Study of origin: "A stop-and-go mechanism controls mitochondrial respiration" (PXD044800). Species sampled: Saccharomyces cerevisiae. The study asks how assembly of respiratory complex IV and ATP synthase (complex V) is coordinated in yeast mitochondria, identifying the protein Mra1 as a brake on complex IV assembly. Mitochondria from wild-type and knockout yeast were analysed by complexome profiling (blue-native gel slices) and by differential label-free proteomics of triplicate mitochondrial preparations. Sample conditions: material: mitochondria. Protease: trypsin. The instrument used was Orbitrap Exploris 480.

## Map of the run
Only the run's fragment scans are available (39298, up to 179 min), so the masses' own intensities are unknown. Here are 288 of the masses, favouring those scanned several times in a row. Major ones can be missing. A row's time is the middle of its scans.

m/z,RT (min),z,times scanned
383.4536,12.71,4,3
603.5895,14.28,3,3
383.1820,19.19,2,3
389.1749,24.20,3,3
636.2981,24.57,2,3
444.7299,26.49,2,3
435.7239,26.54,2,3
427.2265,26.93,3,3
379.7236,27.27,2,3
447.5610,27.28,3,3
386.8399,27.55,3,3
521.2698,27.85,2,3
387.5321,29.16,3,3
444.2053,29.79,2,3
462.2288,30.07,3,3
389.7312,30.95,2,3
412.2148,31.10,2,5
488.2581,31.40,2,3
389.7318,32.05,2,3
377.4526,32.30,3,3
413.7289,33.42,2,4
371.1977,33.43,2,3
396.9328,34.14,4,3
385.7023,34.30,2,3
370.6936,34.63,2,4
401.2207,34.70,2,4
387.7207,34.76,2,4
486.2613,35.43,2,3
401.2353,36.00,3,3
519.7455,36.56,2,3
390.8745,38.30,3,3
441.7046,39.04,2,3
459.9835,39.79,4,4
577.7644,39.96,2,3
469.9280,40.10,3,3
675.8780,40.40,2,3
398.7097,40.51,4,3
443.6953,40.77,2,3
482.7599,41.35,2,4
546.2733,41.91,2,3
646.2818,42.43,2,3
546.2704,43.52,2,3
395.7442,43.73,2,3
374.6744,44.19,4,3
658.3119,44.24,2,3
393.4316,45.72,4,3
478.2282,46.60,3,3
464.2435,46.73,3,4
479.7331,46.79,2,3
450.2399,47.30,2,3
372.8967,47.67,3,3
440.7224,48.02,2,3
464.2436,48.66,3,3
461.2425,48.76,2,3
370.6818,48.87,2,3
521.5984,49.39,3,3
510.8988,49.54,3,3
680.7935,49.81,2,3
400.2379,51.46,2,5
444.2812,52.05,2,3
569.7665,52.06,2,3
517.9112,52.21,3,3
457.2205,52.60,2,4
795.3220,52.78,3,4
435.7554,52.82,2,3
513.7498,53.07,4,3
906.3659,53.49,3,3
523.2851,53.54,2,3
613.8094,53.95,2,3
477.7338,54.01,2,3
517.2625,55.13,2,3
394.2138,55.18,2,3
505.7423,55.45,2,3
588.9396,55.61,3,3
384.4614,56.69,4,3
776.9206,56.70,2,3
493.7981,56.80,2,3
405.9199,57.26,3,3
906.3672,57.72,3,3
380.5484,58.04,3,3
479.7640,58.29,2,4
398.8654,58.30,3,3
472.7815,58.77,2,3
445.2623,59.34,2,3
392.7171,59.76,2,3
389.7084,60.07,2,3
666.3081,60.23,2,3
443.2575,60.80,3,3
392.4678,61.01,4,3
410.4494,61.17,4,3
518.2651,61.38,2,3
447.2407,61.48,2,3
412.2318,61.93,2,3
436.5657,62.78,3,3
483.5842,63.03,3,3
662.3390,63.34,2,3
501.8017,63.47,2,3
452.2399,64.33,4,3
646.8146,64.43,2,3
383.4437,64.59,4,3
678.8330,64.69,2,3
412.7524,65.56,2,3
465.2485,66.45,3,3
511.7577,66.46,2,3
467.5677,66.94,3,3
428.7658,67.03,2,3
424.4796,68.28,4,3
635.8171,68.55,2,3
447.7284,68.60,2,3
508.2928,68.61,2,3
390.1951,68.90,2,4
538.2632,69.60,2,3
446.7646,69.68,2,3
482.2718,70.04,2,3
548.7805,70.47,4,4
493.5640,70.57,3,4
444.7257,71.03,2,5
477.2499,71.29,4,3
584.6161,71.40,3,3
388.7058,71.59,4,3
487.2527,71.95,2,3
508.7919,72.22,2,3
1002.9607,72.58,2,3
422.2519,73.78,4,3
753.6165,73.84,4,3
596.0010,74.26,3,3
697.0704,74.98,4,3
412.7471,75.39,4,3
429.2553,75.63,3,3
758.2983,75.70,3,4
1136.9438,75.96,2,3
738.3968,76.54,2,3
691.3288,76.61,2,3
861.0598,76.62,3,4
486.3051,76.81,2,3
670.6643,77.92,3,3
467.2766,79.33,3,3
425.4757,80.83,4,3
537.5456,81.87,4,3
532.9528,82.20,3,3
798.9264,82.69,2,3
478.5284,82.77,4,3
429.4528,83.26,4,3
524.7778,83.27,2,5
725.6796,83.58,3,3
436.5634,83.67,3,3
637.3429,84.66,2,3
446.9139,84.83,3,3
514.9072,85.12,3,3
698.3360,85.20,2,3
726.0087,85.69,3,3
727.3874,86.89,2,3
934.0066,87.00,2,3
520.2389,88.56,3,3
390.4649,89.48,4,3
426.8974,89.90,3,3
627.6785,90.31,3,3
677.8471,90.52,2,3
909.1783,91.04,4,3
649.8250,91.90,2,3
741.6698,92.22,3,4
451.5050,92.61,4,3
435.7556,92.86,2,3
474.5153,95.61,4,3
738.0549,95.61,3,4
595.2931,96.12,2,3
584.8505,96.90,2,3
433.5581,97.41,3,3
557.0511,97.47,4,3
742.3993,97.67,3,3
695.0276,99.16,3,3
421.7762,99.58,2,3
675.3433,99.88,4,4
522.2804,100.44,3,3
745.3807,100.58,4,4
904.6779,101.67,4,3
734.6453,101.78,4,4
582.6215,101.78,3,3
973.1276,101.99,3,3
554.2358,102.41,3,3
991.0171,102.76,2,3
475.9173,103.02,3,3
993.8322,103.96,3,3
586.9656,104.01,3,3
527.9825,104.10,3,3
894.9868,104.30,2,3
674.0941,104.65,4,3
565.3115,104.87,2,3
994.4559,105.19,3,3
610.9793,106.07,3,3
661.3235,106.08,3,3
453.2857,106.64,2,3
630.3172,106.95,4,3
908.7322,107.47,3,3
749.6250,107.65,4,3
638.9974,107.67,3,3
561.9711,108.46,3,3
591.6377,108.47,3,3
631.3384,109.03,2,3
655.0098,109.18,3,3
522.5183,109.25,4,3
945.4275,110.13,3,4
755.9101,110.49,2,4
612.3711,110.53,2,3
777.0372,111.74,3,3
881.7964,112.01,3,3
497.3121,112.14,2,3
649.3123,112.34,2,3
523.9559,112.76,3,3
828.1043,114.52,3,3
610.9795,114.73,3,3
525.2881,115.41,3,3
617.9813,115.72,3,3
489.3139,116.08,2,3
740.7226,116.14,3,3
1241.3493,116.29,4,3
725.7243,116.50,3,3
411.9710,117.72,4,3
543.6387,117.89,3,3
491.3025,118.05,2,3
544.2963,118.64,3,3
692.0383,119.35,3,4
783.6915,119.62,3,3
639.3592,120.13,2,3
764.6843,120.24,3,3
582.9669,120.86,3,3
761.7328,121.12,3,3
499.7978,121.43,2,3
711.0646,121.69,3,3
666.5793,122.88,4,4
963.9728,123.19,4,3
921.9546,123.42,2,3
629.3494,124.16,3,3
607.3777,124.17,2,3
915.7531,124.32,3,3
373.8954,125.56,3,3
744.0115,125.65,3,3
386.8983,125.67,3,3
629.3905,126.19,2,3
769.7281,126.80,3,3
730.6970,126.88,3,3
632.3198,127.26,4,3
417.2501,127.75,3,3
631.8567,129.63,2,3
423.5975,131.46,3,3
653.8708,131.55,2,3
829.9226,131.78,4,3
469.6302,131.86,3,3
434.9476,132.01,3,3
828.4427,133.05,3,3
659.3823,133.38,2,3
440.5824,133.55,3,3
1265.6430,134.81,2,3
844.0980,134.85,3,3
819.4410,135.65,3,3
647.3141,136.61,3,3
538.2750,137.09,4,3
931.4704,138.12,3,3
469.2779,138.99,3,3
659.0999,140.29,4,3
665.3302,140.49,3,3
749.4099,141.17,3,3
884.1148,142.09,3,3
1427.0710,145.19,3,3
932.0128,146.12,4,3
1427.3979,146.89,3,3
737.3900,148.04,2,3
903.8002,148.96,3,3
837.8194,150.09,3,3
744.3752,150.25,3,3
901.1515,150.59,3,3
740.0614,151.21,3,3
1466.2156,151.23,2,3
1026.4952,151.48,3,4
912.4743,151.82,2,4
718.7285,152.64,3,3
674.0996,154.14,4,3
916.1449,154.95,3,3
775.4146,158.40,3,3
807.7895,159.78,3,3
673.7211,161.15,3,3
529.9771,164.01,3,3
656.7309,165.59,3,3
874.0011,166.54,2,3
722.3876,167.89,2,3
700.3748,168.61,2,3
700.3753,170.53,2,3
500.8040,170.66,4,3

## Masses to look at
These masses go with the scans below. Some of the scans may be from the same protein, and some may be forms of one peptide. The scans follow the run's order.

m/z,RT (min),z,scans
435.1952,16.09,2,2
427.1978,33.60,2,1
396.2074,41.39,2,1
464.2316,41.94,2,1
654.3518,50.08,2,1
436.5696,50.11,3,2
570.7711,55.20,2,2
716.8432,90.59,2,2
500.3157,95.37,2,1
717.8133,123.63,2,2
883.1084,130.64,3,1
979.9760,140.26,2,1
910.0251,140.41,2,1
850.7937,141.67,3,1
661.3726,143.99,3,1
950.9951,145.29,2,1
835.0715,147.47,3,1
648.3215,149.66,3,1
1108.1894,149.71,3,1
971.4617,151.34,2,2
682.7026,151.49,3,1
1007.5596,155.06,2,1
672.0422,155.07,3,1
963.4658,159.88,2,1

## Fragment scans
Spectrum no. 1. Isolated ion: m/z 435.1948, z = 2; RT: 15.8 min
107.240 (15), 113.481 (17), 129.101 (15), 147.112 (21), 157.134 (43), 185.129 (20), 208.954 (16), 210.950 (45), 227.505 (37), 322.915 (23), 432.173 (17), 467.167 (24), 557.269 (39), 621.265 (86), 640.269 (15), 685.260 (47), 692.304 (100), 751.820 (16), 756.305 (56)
Best candidate: IASM(ox)M(ox)ER 90%
Protein: Altered inheritance rate of mitochondria protein 25 (AIM25, P47140)
Fragment assignments:
y6-64 692.304
y5-64 621.265
y6 756.305
y5 685.260
a2 157.134
b2 185.129

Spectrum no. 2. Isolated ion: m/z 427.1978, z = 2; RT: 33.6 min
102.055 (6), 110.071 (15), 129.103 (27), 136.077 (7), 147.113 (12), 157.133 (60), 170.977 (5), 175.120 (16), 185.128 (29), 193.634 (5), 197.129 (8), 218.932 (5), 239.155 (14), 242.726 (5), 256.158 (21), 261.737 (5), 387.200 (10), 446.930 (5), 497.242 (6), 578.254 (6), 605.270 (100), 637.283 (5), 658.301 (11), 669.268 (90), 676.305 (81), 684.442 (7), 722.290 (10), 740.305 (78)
Against scan 1, this peptide measures about 15.99 Da lighter. Shared peaks include that scan's b2. Shifted by that mass: that scan's y5 to 669.268, y6 to 740.305.
Best candidate: IASMM(ox)ER 50%; or IASM(ox)MER 40%
The peaks do not settle the modification site.
Protein: Altered inheritance rate of mitochondria protein 25 (AIM25, P47140)
Fragment assignments for the first candidate:
y5-64 605.270
y5 669.268
y6-64 676.305
y6 740.305
a2 157.133
b2 185.128
y1 175.120
y6-18 722.290
y3-64 387.200
imm E 102.055

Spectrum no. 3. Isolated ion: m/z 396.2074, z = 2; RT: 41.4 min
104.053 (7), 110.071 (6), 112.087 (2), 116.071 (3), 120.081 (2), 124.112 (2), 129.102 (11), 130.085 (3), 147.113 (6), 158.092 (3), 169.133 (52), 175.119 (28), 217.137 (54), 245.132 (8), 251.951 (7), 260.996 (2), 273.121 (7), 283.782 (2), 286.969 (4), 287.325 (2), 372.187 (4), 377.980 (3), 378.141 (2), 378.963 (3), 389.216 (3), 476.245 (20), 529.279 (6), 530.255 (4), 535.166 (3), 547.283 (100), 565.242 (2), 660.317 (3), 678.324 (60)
Best candidate: IMASVDR 99%
Protein: Altered inheritance rate of mitochondria protein 25 (AIM25, P47140)
Fragment assignments:
y5 547.283
y6 678.324
a2 217.137
y1 175.119
y4 476.245
b2 245.132
y2-17 273.121
imm M 104.053
y5-17 530.255
y3-17 372.187
y3 389.216
y6-18 660.317
y1-17 158.092
imm R-17 112.087

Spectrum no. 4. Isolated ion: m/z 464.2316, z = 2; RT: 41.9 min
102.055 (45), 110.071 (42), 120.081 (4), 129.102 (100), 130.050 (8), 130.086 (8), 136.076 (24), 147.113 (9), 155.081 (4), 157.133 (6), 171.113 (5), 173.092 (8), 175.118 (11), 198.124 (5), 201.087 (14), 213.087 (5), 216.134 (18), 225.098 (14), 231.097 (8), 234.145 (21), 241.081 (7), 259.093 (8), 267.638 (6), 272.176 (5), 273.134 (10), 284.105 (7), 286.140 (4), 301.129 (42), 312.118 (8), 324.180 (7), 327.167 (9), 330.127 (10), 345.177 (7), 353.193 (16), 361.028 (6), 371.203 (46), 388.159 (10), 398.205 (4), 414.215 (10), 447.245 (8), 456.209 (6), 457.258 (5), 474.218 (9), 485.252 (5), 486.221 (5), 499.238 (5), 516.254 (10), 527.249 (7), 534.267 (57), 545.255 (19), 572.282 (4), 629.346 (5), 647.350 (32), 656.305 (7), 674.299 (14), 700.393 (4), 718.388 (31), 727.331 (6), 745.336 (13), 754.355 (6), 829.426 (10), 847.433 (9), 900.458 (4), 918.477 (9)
Best candidate: no reliable match

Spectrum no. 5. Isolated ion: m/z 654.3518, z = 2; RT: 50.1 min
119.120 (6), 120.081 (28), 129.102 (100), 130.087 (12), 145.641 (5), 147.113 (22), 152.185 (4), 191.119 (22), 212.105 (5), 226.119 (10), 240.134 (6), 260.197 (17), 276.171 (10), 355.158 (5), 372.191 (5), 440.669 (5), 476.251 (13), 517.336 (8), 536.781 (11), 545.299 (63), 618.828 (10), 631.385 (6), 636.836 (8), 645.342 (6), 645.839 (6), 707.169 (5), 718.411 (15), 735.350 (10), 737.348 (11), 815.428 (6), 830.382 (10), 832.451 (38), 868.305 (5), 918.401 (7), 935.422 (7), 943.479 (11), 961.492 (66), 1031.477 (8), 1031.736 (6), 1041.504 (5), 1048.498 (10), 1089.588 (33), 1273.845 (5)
Best candidate: AFKENSNSGIIK 99%
Protein: Altered inheritance rate of mitochondria protein 25 (AIM25, P47140)
Fragment assignments:
y1-18 129.102
y9 961.492
y10^2 545.299
y8 832.451
y10 1089.588
imm F 120.081
y1 147.113
a2 191.119
y2 260.197
y7 718.411
b4 476.251
y1-17 130.087
y9-18 943.479
y10-17^2 536.781
b10 1048.498
int. FK 276.171
y11^2 618.828
b10-17 1031.477
y5 517.336
b9-17 918.401
b9 935.422
prec-17^2 645.839
y8-17 815.428
y6 631.385
prec-18^2 645.342
int. KEN 372.191

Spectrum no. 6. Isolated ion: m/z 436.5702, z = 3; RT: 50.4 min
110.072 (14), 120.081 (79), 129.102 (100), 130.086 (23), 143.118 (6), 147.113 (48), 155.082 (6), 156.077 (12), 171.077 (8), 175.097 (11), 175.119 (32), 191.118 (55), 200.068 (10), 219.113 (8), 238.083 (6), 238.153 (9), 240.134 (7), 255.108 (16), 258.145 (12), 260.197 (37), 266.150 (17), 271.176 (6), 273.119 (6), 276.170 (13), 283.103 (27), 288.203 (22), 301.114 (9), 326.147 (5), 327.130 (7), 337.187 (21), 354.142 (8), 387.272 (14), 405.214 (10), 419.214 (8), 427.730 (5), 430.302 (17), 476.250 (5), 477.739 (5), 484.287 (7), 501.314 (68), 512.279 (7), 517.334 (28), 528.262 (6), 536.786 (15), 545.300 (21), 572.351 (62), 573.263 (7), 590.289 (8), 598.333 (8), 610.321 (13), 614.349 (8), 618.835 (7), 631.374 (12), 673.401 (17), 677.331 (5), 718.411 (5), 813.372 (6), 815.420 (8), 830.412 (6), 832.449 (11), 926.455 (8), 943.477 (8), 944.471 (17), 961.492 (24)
The same neutral mass as scan 5, at another charge and at about the same time. Shared peaks include that scan's y2, y5, y6, y7, y8, y9, y10^2 and y11^2.
Best candidate: AFKENSNSGIIK 99%
Protein: Altered inheritance rate of mitochondria protein 25 (AIM25, P47140)
Fragment assignments:
y1-18 129.102
imm F 120.081
a2 191.118
y1 147.113
y2 260.197
y5 517.334
y9 961.492
y1-17 130.086
y10^2 545.300
y9-17 944.471
y4 430.302
y10-17^2 536.786
y11-17^2 610.321
int. FK 276.170
int. KE 258.145
y6 631.374
y8 832.449
int. FKE 405.214
y9-18 943.477
y8-17 815.420
b2 219.113
y6-17 614.349
b5 590.289
y11^2 618.835
int. KE-18 240.134
b5-17 573.263
y7 718.411
b6 677.331
b4 476.250

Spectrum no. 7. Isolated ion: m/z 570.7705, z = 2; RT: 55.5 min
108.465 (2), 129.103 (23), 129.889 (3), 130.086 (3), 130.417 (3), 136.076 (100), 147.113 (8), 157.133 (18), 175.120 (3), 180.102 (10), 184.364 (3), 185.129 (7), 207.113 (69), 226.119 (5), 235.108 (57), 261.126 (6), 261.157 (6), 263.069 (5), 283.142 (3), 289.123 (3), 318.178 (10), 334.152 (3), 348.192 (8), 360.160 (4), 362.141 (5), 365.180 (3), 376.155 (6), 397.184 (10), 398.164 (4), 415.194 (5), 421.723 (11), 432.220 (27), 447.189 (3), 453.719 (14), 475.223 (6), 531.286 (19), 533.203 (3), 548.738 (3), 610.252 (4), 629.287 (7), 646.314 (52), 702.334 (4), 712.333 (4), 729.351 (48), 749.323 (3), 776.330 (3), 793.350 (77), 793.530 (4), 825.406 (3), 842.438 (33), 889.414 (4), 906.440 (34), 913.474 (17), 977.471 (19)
Best candidate: YAIM(ox)DVNGNK 99%
Protein: Altered inheritance rate of mitochondria protein 25 (AIM25, P47140)
Fragment assignments:
imm Y 136.076
y7 793.350
a2 207.113
b2 235.108
y6 646.314
y7-64 729.351
y8 906.440
y8-64 842.438
y4 432.220
y1-18 129.103
y5 531.286
y9 977.471
int. AI-28 157.133
y9-64 913.474
y8^2 453.719
y8-64^2 421.723
y3 318.178
y7^2 397.184
y1 147.113
b3 348.192
y6-17 629.287
int. AI 185.129
int. IM(ox) 261.126
int. IM(ox)D 376.155
int. IM(ox)DV 475.223
y2 261.157
int. M(ox)DV 362.141
y4-17 415.194
int. M(ox)D 263.069
b5 610.252
y8-17 889.414
y7-64^2 365.180
int. AIM(ox)D 447.189
y7-17 776.330
y1-17 130.086

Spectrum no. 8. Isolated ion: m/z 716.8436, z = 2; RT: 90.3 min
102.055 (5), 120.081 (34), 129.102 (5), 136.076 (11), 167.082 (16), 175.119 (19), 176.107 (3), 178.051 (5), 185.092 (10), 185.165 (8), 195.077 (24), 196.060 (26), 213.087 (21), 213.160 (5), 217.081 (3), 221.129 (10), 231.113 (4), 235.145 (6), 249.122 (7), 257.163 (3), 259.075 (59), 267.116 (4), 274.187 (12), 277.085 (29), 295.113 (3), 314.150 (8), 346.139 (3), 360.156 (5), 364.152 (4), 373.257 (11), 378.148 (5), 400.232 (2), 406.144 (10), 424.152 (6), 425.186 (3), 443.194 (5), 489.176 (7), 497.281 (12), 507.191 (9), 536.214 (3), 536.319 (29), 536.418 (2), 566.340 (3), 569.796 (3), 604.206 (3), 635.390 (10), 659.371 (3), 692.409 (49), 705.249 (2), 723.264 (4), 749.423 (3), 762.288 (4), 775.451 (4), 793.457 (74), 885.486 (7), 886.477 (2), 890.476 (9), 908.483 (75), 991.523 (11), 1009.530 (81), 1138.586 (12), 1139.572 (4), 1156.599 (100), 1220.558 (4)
Best candidate: EM(ox)FTDTGVYVVR 99%
Protein: Altered inheritance rate of mitochondria protein 25 (AIM25, P47140)
Fragment assignments:
y10 1156.599
y9 1009.530
y8 908.483
y7 793.457
b2-18 259.075
y6 692.409
imm F 120.081
y4 536.319
b2 277.085
b2-64 213.087
y1 175.119
y2 274.187
y10-18 1138.586
y9-18 991.523
imm Y 136.076
y3 373.257
y5 635.390
b3-18 406.144
int. FT-28 221.129
y8-18 890.476
b4-18 507.191
int. FT 249.122
b3 424.152
b3-64 360.156
a1 102.055
b6-18 723.264
y10-17 1139.572
int. M(ox)F-28 267.116
int. FT-18 231.113
int. FTD 364.152
y7-18 775.451
int. FTD-18 346.139
y2-17 257.163
y10-18^2 569.796
int. TD 217.081
int. M(ox)F 295.113

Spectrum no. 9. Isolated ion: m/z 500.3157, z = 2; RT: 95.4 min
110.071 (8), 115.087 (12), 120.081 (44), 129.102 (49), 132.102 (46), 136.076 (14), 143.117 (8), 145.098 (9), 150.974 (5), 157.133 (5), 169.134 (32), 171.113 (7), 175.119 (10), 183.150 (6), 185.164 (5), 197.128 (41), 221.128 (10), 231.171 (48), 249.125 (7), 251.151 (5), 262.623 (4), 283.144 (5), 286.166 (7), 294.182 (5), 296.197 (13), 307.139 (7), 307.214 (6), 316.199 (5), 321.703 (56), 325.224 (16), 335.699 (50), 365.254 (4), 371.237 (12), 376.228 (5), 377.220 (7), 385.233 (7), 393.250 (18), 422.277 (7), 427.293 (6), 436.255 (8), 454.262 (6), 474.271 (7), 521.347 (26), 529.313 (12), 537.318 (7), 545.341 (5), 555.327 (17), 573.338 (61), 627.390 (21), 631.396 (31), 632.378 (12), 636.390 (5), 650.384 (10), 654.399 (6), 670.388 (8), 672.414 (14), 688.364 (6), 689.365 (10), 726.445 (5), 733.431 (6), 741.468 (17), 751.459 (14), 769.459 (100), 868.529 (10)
Best candidate: FTKPVPVVL 99%
Protein: TMEM14 protein homolog YJR085C (YJR085C, P47131)
Fragment assignments:
b7 769.459
b5 573.338
b6^2 335.699
y2 231.171
y1 132.102
imm F 120.081
int. PV 197.128
int. PV-28 169.134
int. PVPV 393.250
a7 741.468
b5-18 555.327
int. KPV 325.224
int. VPV 296.197
a2 221.128
b8 868.529
b6 670.388
b2 249.125
b3 377.220
int. KPVP 422.277
b4 474.271
b7^2 385.233
y4 427.293
b7-18^2 376.228
a5 545.341
int. PVP 294.182

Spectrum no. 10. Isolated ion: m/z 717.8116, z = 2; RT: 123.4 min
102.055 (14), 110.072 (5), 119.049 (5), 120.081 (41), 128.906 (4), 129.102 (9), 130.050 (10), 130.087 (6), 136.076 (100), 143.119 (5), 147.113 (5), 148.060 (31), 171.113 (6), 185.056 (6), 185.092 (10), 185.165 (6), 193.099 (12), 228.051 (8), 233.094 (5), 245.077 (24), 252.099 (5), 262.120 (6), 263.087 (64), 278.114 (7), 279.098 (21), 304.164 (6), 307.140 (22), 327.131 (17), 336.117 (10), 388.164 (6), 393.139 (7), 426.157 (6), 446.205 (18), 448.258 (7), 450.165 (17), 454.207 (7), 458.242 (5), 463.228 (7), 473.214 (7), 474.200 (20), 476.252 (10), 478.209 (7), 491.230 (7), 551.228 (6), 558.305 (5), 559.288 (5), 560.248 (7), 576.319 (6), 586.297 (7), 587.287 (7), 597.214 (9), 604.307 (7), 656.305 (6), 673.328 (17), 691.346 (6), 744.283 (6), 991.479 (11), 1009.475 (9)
Best candidate: QTGGFLSFGGGYDE 99%
Protein: Altered inheritance rate of mitochondria protein 25 (AIM25, P47140)
Fragment assignments:
imm Y 136.076
y2 263.087
imm F 120.081
y1 148.060
y2-18 245.077
int. YD 279.098
b5-17 474.200
b7-18 673.328
b4-17 327.131
imm E 102.055
int. GYD 336.117
y1-18 130.050
y6 597.214
b11 1009.475
a5 463.228
int. GGY 278.114
b5-18 473.214
b5 491.230
b6 604.307
int. GGYD 393.139
b6-17 587.287
b6-18 586.297
b7 691.346
y7 744.283
int. GGF 262.120

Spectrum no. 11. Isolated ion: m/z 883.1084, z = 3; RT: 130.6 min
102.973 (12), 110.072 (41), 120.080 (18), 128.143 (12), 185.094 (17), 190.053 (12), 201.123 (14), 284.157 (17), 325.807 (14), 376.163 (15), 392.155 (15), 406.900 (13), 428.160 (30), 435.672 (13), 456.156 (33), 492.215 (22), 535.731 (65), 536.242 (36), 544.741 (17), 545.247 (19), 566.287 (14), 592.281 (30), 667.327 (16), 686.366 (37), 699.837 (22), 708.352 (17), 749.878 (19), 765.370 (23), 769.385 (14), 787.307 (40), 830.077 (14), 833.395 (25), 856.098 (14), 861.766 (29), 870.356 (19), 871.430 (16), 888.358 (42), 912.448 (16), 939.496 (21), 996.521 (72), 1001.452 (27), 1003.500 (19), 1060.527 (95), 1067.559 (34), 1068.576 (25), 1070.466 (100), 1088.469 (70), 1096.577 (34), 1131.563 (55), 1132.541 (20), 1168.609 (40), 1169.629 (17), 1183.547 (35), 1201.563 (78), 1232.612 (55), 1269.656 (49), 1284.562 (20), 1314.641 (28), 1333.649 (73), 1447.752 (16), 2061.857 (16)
Best candidate: (ac)-M(ox)EHPAYTLSLLTTAGGLM(ox)GYYRK 90%
Protein: TMEM14 protein homolog YJR085C (YJR085C, P47131)
Fragment assignments:
b9-18 1070.466
y9 1060.527
b10 1201.563
y12 1333.649
b9 1088.469
b9-18^2 535.731
y10 1131.563
y11 1232.612
y12-64 1269.656
b7 888.358
imm H 110.072
y11-64 1168.609
b6 787.307
y5 686.366
b10-18 1183.547
y20^2 1096.577
y10-64 1067.559
b3 456.156
b10-18^2 592.281
a3 428.160
prec-64^3 861.766
b11 1314.641
b8 1001.452
y6 833.395
b8-18^2 492.215
b13-18^2 749.878
y8 1003.500
b7-18 870.356
b9^2 isotope 545.247
b9^2 544.741
b12^2 708.352
y12^2 667.327
b3-64 392.155
y10^2 566.287
int. LS 201.123
b7-18^2 435.672
b1 190.053

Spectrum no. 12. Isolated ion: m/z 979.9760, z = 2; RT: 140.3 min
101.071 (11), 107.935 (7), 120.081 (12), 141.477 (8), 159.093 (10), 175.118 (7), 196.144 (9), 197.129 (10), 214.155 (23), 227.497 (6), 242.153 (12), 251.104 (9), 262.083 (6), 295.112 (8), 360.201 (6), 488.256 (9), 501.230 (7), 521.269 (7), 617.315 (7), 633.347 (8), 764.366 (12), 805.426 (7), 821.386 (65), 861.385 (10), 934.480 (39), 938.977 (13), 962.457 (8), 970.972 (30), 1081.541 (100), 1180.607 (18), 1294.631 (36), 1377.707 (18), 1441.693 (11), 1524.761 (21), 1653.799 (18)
Best candidate: QIEFM(ox)NVFLGFEQANR 99%
Protein: Altered inheritance rate of mitochondria protein 25 (AIM25, P47140)
Fragment assignments:
y9 1081.541
y7 821.386
y8 934.480
y11 1294.631
prec-18^2 970.972
a2 214.155
y13-64 1524.761
y14-64 1653.799
y10 1180.607
imm F 120.081
y6 764.366
b2 242.153
y12 1441.693
a1 101.071
b7-17 861.385
y4 488.256
int. FM(ox) 295.112
b4-17 501.230
y1 175.118
y3 360.201
int. M(ox)N 262.083

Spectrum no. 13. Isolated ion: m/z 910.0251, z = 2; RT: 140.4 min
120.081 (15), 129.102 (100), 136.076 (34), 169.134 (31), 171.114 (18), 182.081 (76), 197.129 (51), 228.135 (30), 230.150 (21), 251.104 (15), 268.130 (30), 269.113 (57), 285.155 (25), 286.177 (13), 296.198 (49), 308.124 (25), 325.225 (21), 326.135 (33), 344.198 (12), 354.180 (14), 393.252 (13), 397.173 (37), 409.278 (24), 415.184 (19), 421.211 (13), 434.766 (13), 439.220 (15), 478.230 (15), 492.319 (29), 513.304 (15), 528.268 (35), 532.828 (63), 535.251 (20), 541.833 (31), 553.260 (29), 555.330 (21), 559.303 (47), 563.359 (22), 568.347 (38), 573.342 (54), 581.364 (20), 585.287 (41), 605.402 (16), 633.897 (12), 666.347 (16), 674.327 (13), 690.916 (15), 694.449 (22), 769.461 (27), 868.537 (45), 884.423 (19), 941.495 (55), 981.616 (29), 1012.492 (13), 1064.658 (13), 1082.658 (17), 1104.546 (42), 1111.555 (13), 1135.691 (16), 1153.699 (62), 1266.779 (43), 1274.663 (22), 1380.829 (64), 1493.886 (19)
Against scan 9, the neutral mass is about 819.42 Da heavier. Recurring here: that scan's b5, b7 and b8.
Best candidate: FTKPVPVVLTALGGLGSY 99%
Protein: TMEM14 protein homolog YJR085C (YJR085C, P47131)
Fragment assignments:
y1 182.081
b14 1380.829
b10-18^2 532.828
b11 1153.699
y2 269.113
b5 573.342
int. PV 197.129
int. VPV 296.198
b8 868.537
b12 1266.779
b11-18^2 568.347
imm Y 136.076
y3 326.135
int. PV-28 169.134
b10^2 541.833
int. LGG 228.135
b9 981.616
y6 553.260
int. PVPVV 492.319
b7 769.461
y3-18 308.124
int. GGLG 285.155
int. PVVL 409.278
int. KPV 325.225
int. TK 230.150
b5-18 555.330
y6-18 535.251
int. PVVLTA 581.364
int. LG 171.114
b10 1082.658
int. PVPVVL 605.402
y7 666.347
b11-18 1135.691
y4 439.220
y2-18 251.104
imm F 120.081
b14^2 690.916
y5-18 478.230
b10-18 1064.658
int. LTA 286.177
y4-18 421.211
int. PVPV 393.252
b12^2 633.897

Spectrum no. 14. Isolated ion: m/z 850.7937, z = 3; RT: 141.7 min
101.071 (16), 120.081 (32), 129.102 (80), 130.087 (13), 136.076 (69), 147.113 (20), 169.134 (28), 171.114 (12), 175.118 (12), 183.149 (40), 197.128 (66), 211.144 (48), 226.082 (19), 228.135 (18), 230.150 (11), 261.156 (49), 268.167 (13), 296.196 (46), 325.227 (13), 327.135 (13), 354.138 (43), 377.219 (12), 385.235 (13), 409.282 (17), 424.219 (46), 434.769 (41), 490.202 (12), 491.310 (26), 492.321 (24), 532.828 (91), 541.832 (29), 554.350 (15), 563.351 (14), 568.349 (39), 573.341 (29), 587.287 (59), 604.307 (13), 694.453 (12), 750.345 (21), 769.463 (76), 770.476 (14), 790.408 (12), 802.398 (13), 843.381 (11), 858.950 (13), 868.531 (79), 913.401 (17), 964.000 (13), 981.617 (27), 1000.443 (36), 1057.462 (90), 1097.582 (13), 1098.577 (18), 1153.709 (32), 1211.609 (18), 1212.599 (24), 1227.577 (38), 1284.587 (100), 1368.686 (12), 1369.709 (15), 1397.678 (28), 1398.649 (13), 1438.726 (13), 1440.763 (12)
Compared with scan 13, this peptide measures about 731.32 Da heavier. The peaks in common include scan 13's b5, b7, b8, b9, b10^2 and b11. Moved by the same mass: that scan's y2 to 1000.443 (y7 here), y3 to 1057.462 (y8 here), y6 to 1284.587 (y11 here), y7 to 1397.678 (y12 here).
Best candidate: FTKPVPVVLTALGGLGSYYYYNK 99%
Protein: TMEM14 protein homolog YJR085C (YJR085C, P47131)
Fragment assignments:
y11 1284.587
b10-18^2 532.828
y8 1057.462
y1-18 129.102
b8 868.531
b7 769.463
imm Y 136.076
int. PV 197.128
y4 587.287
y2 261.156
int. VPV 296.196
y3 424.219
b8^2 434.769
b11-18^2 568.349
y10 1227.577
y7 1000.443
imm F 120.081
b11 1153.709
b5 573.341
b10^2 541.832
y12 1397.678
int. PV-28 169.134
b9 981.617
b9^2 491.310
int. PVPVV 492.321
y5 750.345
y1 147.113
int. LGG 228.135
int. PVVL 409.282
b7^2 385.235
y1-17 130.087
int. YY 327.135
b3 377.219
int. YYY 490.202
int. LG 171.114
int. TK 230.150

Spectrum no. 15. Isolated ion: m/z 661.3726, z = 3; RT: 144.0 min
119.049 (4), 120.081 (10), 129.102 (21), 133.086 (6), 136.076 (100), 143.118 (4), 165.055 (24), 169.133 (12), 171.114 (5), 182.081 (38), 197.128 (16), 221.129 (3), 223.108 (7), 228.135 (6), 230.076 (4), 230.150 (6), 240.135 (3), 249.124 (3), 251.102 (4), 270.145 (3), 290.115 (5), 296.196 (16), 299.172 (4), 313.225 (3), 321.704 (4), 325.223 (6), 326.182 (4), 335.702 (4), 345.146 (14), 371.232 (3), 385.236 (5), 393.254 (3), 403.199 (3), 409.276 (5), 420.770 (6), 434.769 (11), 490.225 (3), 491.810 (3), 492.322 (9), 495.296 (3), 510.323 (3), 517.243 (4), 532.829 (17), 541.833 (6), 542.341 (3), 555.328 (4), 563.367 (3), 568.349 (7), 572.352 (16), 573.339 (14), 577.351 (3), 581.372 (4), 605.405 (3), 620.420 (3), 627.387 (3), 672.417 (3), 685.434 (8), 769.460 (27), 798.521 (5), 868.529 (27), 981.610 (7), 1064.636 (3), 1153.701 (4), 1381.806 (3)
Compared with scan 13, the neutral mass is about 163.06 Da heavier. The peaks in common include that scan's b5, b7, b8, b9, b10^2, b11 and y1.
Best candidate: FTKPVPVVLTALGGLGSYY 99%
Protein: TMEM14 protein homolog YJR085C (YJR085C, P47131)
Fragment assignments:
imm Y 136.076
y1 182.081
b7 769.460
b8 868.529
b10-18^2 532.829
int. PV 197.128
int. VPV 296.196
y2 345.146
b5 573.339
int. PV-28 169.133
b8^2 434.769
imm F 120.081
int. PVPVV 492.322
b9 981.610
b11-18^2 568.349
int. SY-28 223.108
int. TK 230.150
int. KPV 325.223
b10^2 541.833
int. LGG 228.135
b7^2 385.236
int. LG 171.114
b11 1153.701
int. LG-28 143.118
b6^2 335.702
b5-18 555.328
int. ALGG 299.172
int. SY 251.102
b11^2 577.351
a2 221.129
int. PVPVVL 605.405
b10-18 1064.636
b2 249.124

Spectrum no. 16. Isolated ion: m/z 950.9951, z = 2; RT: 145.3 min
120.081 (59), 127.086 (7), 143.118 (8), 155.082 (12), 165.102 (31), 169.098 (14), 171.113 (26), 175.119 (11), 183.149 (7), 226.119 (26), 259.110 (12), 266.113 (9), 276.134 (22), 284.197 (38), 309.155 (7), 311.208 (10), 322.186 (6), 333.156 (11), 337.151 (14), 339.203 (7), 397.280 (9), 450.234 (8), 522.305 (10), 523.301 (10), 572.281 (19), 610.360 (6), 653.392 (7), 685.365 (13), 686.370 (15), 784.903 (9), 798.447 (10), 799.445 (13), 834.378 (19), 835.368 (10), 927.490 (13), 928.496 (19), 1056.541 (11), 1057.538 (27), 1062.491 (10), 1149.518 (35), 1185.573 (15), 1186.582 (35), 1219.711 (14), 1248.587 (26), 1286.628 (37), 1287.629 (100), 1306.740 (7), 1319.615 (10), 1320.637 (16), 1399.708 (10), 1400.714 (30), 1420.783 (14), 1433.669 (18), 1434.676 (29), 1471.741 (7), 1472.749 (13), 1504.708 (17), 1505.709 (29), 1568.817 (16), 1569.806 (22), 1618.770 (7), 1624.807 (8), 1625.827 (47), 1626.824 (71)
Best candidate: AVLLANAVSIDFDYFSR 99%
Protein: Altered inheritance rate of mitochondria protein 25 (AIM25, P47140)
Fragment assignments:
imm F 120.081
b3 284.197
y9 1149.518
y12 isotope 1434.676
y13 isotope 1505.709
y10 1248.587
b2 171.113
y6 834.378
y4 572.281
y12 1433.669
y13 1504.708
y1 175.119
y8 1062.491
y11 1319.615
b4 397.280
a2 143.118
b7 653.392
Probable second peptide in the scan: FQGPALTEEEIYSLFR, 2+, precursor 950.48. Ions: b2 276.134, y2 322.186, b3 333.156, y4 522.305, y5 685.365, y6 798.447, y7 927.490, y8 1056.541, y9 1185.573, y10 1286.628, y11 1399.708

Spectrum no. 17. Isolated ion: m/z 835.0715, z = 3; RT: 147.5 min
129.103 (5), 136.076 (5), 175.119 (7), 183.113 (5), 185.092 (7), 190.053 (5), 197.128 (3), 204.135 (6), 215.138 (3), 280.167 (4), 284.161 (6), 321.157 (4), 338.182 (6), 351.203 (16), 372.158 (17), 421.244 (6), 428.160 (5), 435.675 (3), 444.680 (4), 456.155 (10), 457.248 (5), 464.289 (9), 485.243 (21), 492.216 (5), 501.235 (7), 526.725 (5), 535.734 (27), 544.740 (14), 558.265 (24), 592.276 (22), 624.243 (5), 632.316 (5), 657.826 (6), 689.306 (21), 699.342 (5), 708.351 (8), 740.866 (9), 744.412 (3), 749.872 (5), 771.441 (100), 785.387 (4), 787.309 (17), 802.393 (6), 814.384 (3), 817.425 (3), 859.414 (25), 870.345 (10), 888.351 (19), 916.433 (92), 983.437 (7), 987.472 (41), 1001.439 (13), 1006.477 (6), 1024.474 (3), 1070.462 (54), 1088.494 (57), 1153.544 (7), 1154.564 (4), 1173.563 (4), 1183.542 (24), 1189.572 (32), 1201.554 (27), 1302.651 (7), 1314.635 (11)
Against scan 11, this peptide measures about 144.11 Da lighter. The peaks in common include scan 11's b3, b6, b7, b8, b9^2, b10, b11 and b12^2. Shifted by that mass: that scan's y9 to 916.433 (y8 here), y10 to 987.472 (y9 here).
Best candidate: (ac)-M(ox)EHPAYTLSLLTTAGGLMGYYR 99%
Protein: TMEM14 protein homolog YJR085C (YJR085C, P47131)
Fragment assignments:
y8 916.433
b9-18 1070.462
y9 987.472
y11 1189.572
b9-18^2 535.734
b10 1201.554
y7 859.414
y4 558.265
b10-18 1183.542
b10-18^2 592.276
y5 689.306
b7 888.351
b6 787.309
b9^2 544.740
b8 1001.439
b11 1314.635
b7-18 870.345
b3 456.155
b12^2 708.351
y1 175.119
b8-18 983.437
y12 1302.651
y6 802.393
y2 338.182
b11^2 657.826
imm Y 136.076
b13-18^2 749.872
b12-18^2 699.342
b5 624.243
a3 428.160
b8-18^2 492.216
b1 190.053
y2-17 321.157
b7^2 444.680
b14-18^2 785.387
a10 1173.563
int. TL-18 197.128
b9-64 1024.474
int. TL 215.138
b7-18^2 435.675

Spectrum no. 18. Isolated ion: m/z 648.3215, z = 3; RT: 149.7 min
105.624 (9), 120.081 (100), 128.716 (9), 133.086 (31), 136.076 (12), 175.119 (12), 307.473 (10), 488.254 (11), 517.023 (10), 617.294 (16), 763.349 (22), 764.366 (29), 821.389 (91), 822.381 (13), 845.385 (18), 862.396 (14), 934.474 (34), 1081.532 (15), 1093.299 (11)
Against scan 12, the neutral mass is about 15.99 Da lighter. Recurring here: scan 12's y1, y4, y6, y7, y8 and y9.
Best candidate: QIEFMNVFLGFEQANR 99%
Protein: Altered inheritance rate of mitochondria protein 25 (AIM25, P47140)
Fragment assignments:
imm F 120.081
y7 821.389
y8 934.474
y6 764.366
b6 763.349
b7-17 845.385
y5 617.294
y9 1081.532
b7 862.396
y1 175.119
y4 488.254

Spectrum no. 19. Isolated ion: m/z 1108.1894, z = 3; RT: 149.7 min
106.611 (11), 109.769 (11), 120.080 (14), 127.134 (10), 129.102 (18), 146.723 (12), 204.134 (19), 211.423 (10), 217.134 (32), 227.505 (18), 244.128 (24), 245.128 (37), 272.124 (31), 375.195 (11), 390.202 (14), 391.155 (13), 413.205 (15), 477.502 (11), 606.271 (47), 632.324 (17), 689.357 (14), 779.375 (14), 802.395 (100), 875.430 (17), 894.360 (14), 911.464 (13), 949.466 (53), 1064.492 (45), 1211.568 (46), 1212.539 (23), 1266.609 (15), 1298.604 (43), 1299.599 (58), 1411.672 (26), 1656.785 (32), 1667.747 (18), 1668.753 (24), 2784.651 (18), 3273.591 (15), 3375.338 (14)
Best candidate: DGVEGSTFDQFGKIDAPFLSFDFPVTDADGK 90%
Protein: Altered inheritance rate of mitochondria protein 25 (AIM25, P47140)
Fragment assignments:
y8 802.395
y12 isotope 1299.599
y9 949.466
y6 606.271
y11 1211.568
y10 1064.492
y12 1298.604
int. PF 245.128
int. PF-28 217.134
b3 272.124
y13 1411.672
b16 isotope 1668.753
a3 244.128
y2 204.134
b16 1667.747
y1-18 129.102
int. PVTD 413.205
y4 390.202
imm F 120.080

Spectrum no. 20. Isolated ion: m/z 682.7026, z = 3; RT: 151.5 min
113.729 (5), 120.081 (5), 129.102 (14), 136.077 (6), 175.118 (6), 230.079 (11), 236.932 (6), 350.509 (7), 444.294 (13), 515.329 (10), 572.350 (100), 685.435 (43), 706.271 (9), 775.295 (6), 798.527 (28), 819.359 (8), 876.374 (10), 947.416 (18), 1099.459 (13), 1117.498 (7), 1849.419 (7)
Best candidate: DGGLEM(diox)ALGASTLLLGAGVIR 85%; or something else 15%
Protein: TMEM14 protein homolog YJR085C (YJR085C, P47131)
Fragment assignments:
y6 572.350
y7 685.435
y8 798.527
b10 947.416
y4 444.294
b3 230.079
b9 876.374
y5 515.329
b7 706.271
b8 819.359
b12-18 1117.498
y1 175.118

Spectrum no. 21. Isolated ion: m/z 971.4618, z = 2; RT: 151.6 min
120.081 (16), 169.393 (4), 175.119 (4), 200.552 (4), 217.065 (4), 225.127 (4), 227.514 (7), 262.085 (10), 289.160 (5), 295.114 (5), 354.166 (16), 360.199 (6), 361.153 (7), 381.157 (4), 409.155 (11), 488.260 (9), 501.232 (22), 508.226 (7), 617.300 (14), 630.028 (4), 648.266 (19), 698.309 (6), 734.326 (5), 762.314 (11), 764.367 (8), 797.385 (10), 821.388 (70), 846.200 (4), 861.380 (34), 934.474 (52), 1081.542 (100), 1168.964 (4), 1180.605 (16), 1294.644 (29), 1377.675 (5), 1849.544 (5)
Relative to scan 12, this peptide measures about 17.03 Da lighter. The peaks in common include that scan's y3, y4, y6, y7, y8, y9, y10 and y11. Moved by the same mass: that scan's b2 to 225.127.
Best candidate: (pyro)-QIEFM(ox)NVFLGFEQANR 99%
Protein: Altered inheritance rate of mitochondria protein 25 (AIM25, P47140)
Fragment assignments:
y9 1081.542
y7 821.388
y8 934.474
b7 861.380
y11 1294.644
b4 501.232
b5 648.266
imm F 120.081
b3 354.166
y10 1180.605
y5 617.300
int. FM(ox)N 409.155
b6 762.314
b7-64 797.385
int. M(ox)N 262.085
y4 488.260
y6 764.367
int. FM(ox)NV 508.226
int. M(ox)NV 361.153
y3 360.199
b6-64 698.309
y2 289.160
y1 175.119
b2 225.127

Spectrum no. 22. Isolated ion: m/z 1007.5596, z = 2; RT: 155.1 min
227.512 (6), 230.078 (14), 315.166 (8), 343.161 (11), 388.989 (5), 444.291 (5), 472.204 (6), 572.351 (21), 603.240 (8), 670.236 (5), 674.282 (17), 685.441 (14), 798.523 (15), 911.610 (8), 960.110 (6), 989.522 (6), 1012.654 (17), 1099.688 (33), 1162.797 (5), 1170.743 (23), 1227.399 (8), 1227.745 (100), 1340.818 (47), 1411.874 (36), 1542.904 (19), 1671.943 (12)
Compared with scan 20, this peptide measures about 31.98 Da lighter. The peaks in common include that scan's b3, y4, y6, y7 and y8. Moved by the same mass: scan 20's b7 to 674.282.
Best candidate: DGGLEMALGASTLLLGAGVIR 90%
Protein: TMEM14 protein homolog YJR085C (YJR085C, P47131)
Fragment assignments:
y13 1227.745
y14 1340.818
y15 1411.874
y11 1099.688
y12 1170.743
y6 572.351
y16 1542.904
y10 1012.654
b7 674.282
y8 798.523
b3 230.078
y7 685.441
y17 1671.943
b4 343.161
a4 315.166
y9 911.610
b6 603.240
b5 472.204
y4 444.291

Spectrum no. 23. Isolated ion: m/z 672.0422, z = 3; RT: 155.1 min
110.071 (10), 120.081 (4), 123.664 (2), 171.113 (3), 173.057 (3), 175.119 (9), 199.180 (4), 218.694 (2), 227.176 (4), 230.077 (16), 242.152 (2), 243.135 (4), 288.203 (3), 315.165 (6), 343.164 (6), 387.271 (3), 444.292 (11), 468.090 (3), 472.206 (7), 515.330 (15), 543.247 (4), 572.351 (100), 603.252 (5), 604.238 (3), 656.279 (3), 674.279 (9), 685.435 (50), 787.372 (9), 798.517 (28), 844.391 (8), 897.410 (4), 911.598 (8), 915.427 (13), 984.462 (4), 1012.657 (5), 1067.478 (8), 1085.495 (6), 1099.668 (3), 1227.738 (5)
Same neutral mass as scan 22, in a different charge state and at about the same time. Recurring here: that scan's y4, y6, y7, y8, y9, y10, y11 and y13.
Best candidate: DGGLEMALGASTLLLGAGVIR 90%
Protein: TMEM14 protein homolog YJR085C (YJR085C, P47131)
Fragment assignments:
y6 572.351
y7 685.435
y8 798.517
b3 230.077
y5 515.330
b10 915.427
y4 444.292
b8 787.372
b7 674.279
y1 175.119
b9 844.391
y9 911.598
b5 472.206
a4 315.165
b4 343.164
b12-18 1085.495
y13 1227.738
y10 1012.657
b6 603.252
b10-18 897.410
int. LL 227.176
int. LL-28 199.180
int. LE 243.135
b11-18 984.462
y2 288.203
y11 1099.668
y3 387.271
int. GL 171.113
b7-18 656.279
b2 173.057
int. ALG 242.152

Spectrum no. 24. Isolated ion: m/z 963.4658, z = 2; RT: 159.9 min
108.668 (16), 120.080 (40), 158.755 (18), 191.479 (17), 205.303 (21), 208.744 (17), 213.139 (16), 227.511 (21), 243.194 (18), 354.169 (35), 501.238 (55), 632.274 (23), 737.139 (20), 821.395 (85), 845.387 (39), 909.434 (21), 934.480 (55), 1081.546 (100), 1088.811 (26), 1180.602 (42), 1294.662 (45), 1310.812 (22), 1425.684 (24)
Relative to scan 21, the neutral mass is about 15.99 Da lighter. Shared peaks include that scan's b3, b4, y7, y8, y9, y10 and y11. Moved by the same mass: that scan's b5 to 632.274, b7 to 845.387.
Best candidate: (pyro)-QIEFMNVFLGFEQANR 90%
Protein: Altered inheritance rate of mitochondria protein 25 (AIM25, P47140)
Fragment assignments:
y9 1081.546
y7 821.395
y8 934.480
b4 501.238
y11 1294.662
y10 1180.602
imm F 120.080
b7 845.387
b3 354.169
y12 1425.684
b5 632.274

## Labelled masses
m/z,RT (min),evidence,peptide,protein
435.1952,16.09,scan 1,IASM(ox)M(ox)ER,AIM25
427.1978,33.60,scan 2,IASMM(ox)ER (site uncertain),AIM25
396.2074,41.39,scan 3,IMASVDR,AIM25
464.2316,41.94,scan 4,unlabelled,-
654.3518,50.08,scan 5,AFKENSNSGIIK,AIM25
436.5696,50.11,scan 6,AFKENSNSGIIK,AIM25
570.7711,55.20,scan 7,YAIM(ox)DVNGNK,AIM25
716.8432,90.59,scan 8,EM(ox)FTDTGVYVVR,AIM25
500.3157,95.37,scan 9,FTKPVPVVL,YJR085C
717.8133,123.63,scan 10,QTGGFLSFGGGYDE,AIM25
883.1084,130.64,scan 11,(ac)-M(ox)EHPAYTLSLLTTAGGLM(ox)GYYRK,YJR085C
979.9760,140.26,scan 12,QIEFM(ox)NVFLGFEQANR,AIM25
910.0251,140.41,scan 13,FTKPVPVVLTALGGLGSY,YJR085C
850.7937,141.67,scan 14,FTKPVPVVLTALGGLGSYYYYNK,YJR085C
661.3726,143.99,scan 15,FTKPVPVVLTALGGLGSYY,YJR085C
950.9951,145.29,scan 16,AVLLANAVSIDFDYFSR,AIM25
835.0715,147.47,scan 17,(ac)-M(ox)EHPAYTLSLLTTAGGLMGYYR,YJR085C
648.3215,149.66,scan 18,QIEFMNVFLGFEQANR,AIM25
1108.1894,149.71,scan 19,DGVEGSTFDQFGKIDAPFLSFDFPVTDADGK,AIM25
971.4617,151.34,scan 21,(pyro)-QIEFM(ox)NVFLGFEQANR,AIM25
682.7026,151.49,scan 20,DGGLEM(diox)ALGASTLLLGAGVIR,YJR085C
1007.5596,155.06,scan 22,DGGLEMALGASTLLLGAGVIR,YJR085C
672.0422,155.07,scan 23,DGGLEMALGASTLLLGAGVIR,YJR085C
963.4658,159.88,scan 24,(pyro)-QIEFMNVFLGFEQANR,AIM25

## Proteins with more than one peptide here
- Scans 1, 2, 3, 5, 6, 7, 8, 10, 12, 16, 18, 19, 21 and 24: 9 peptides of Altered inheritance rate of mitochondria protein 25 (AIM25, P47140). These scans cover residues 55-66, 86-118, 211-248, 256-267, 294-310 and 314-327 of its 327 residues.
- Scans 9, 11, 13, 14, 15, 17, 20, 22 and 23: 7 peptides of TMEM14 protein homolog YJR085C (YJR085C, P47131). These scans cover residues 1-23, 51-71 and 77-99 of its 105 residues.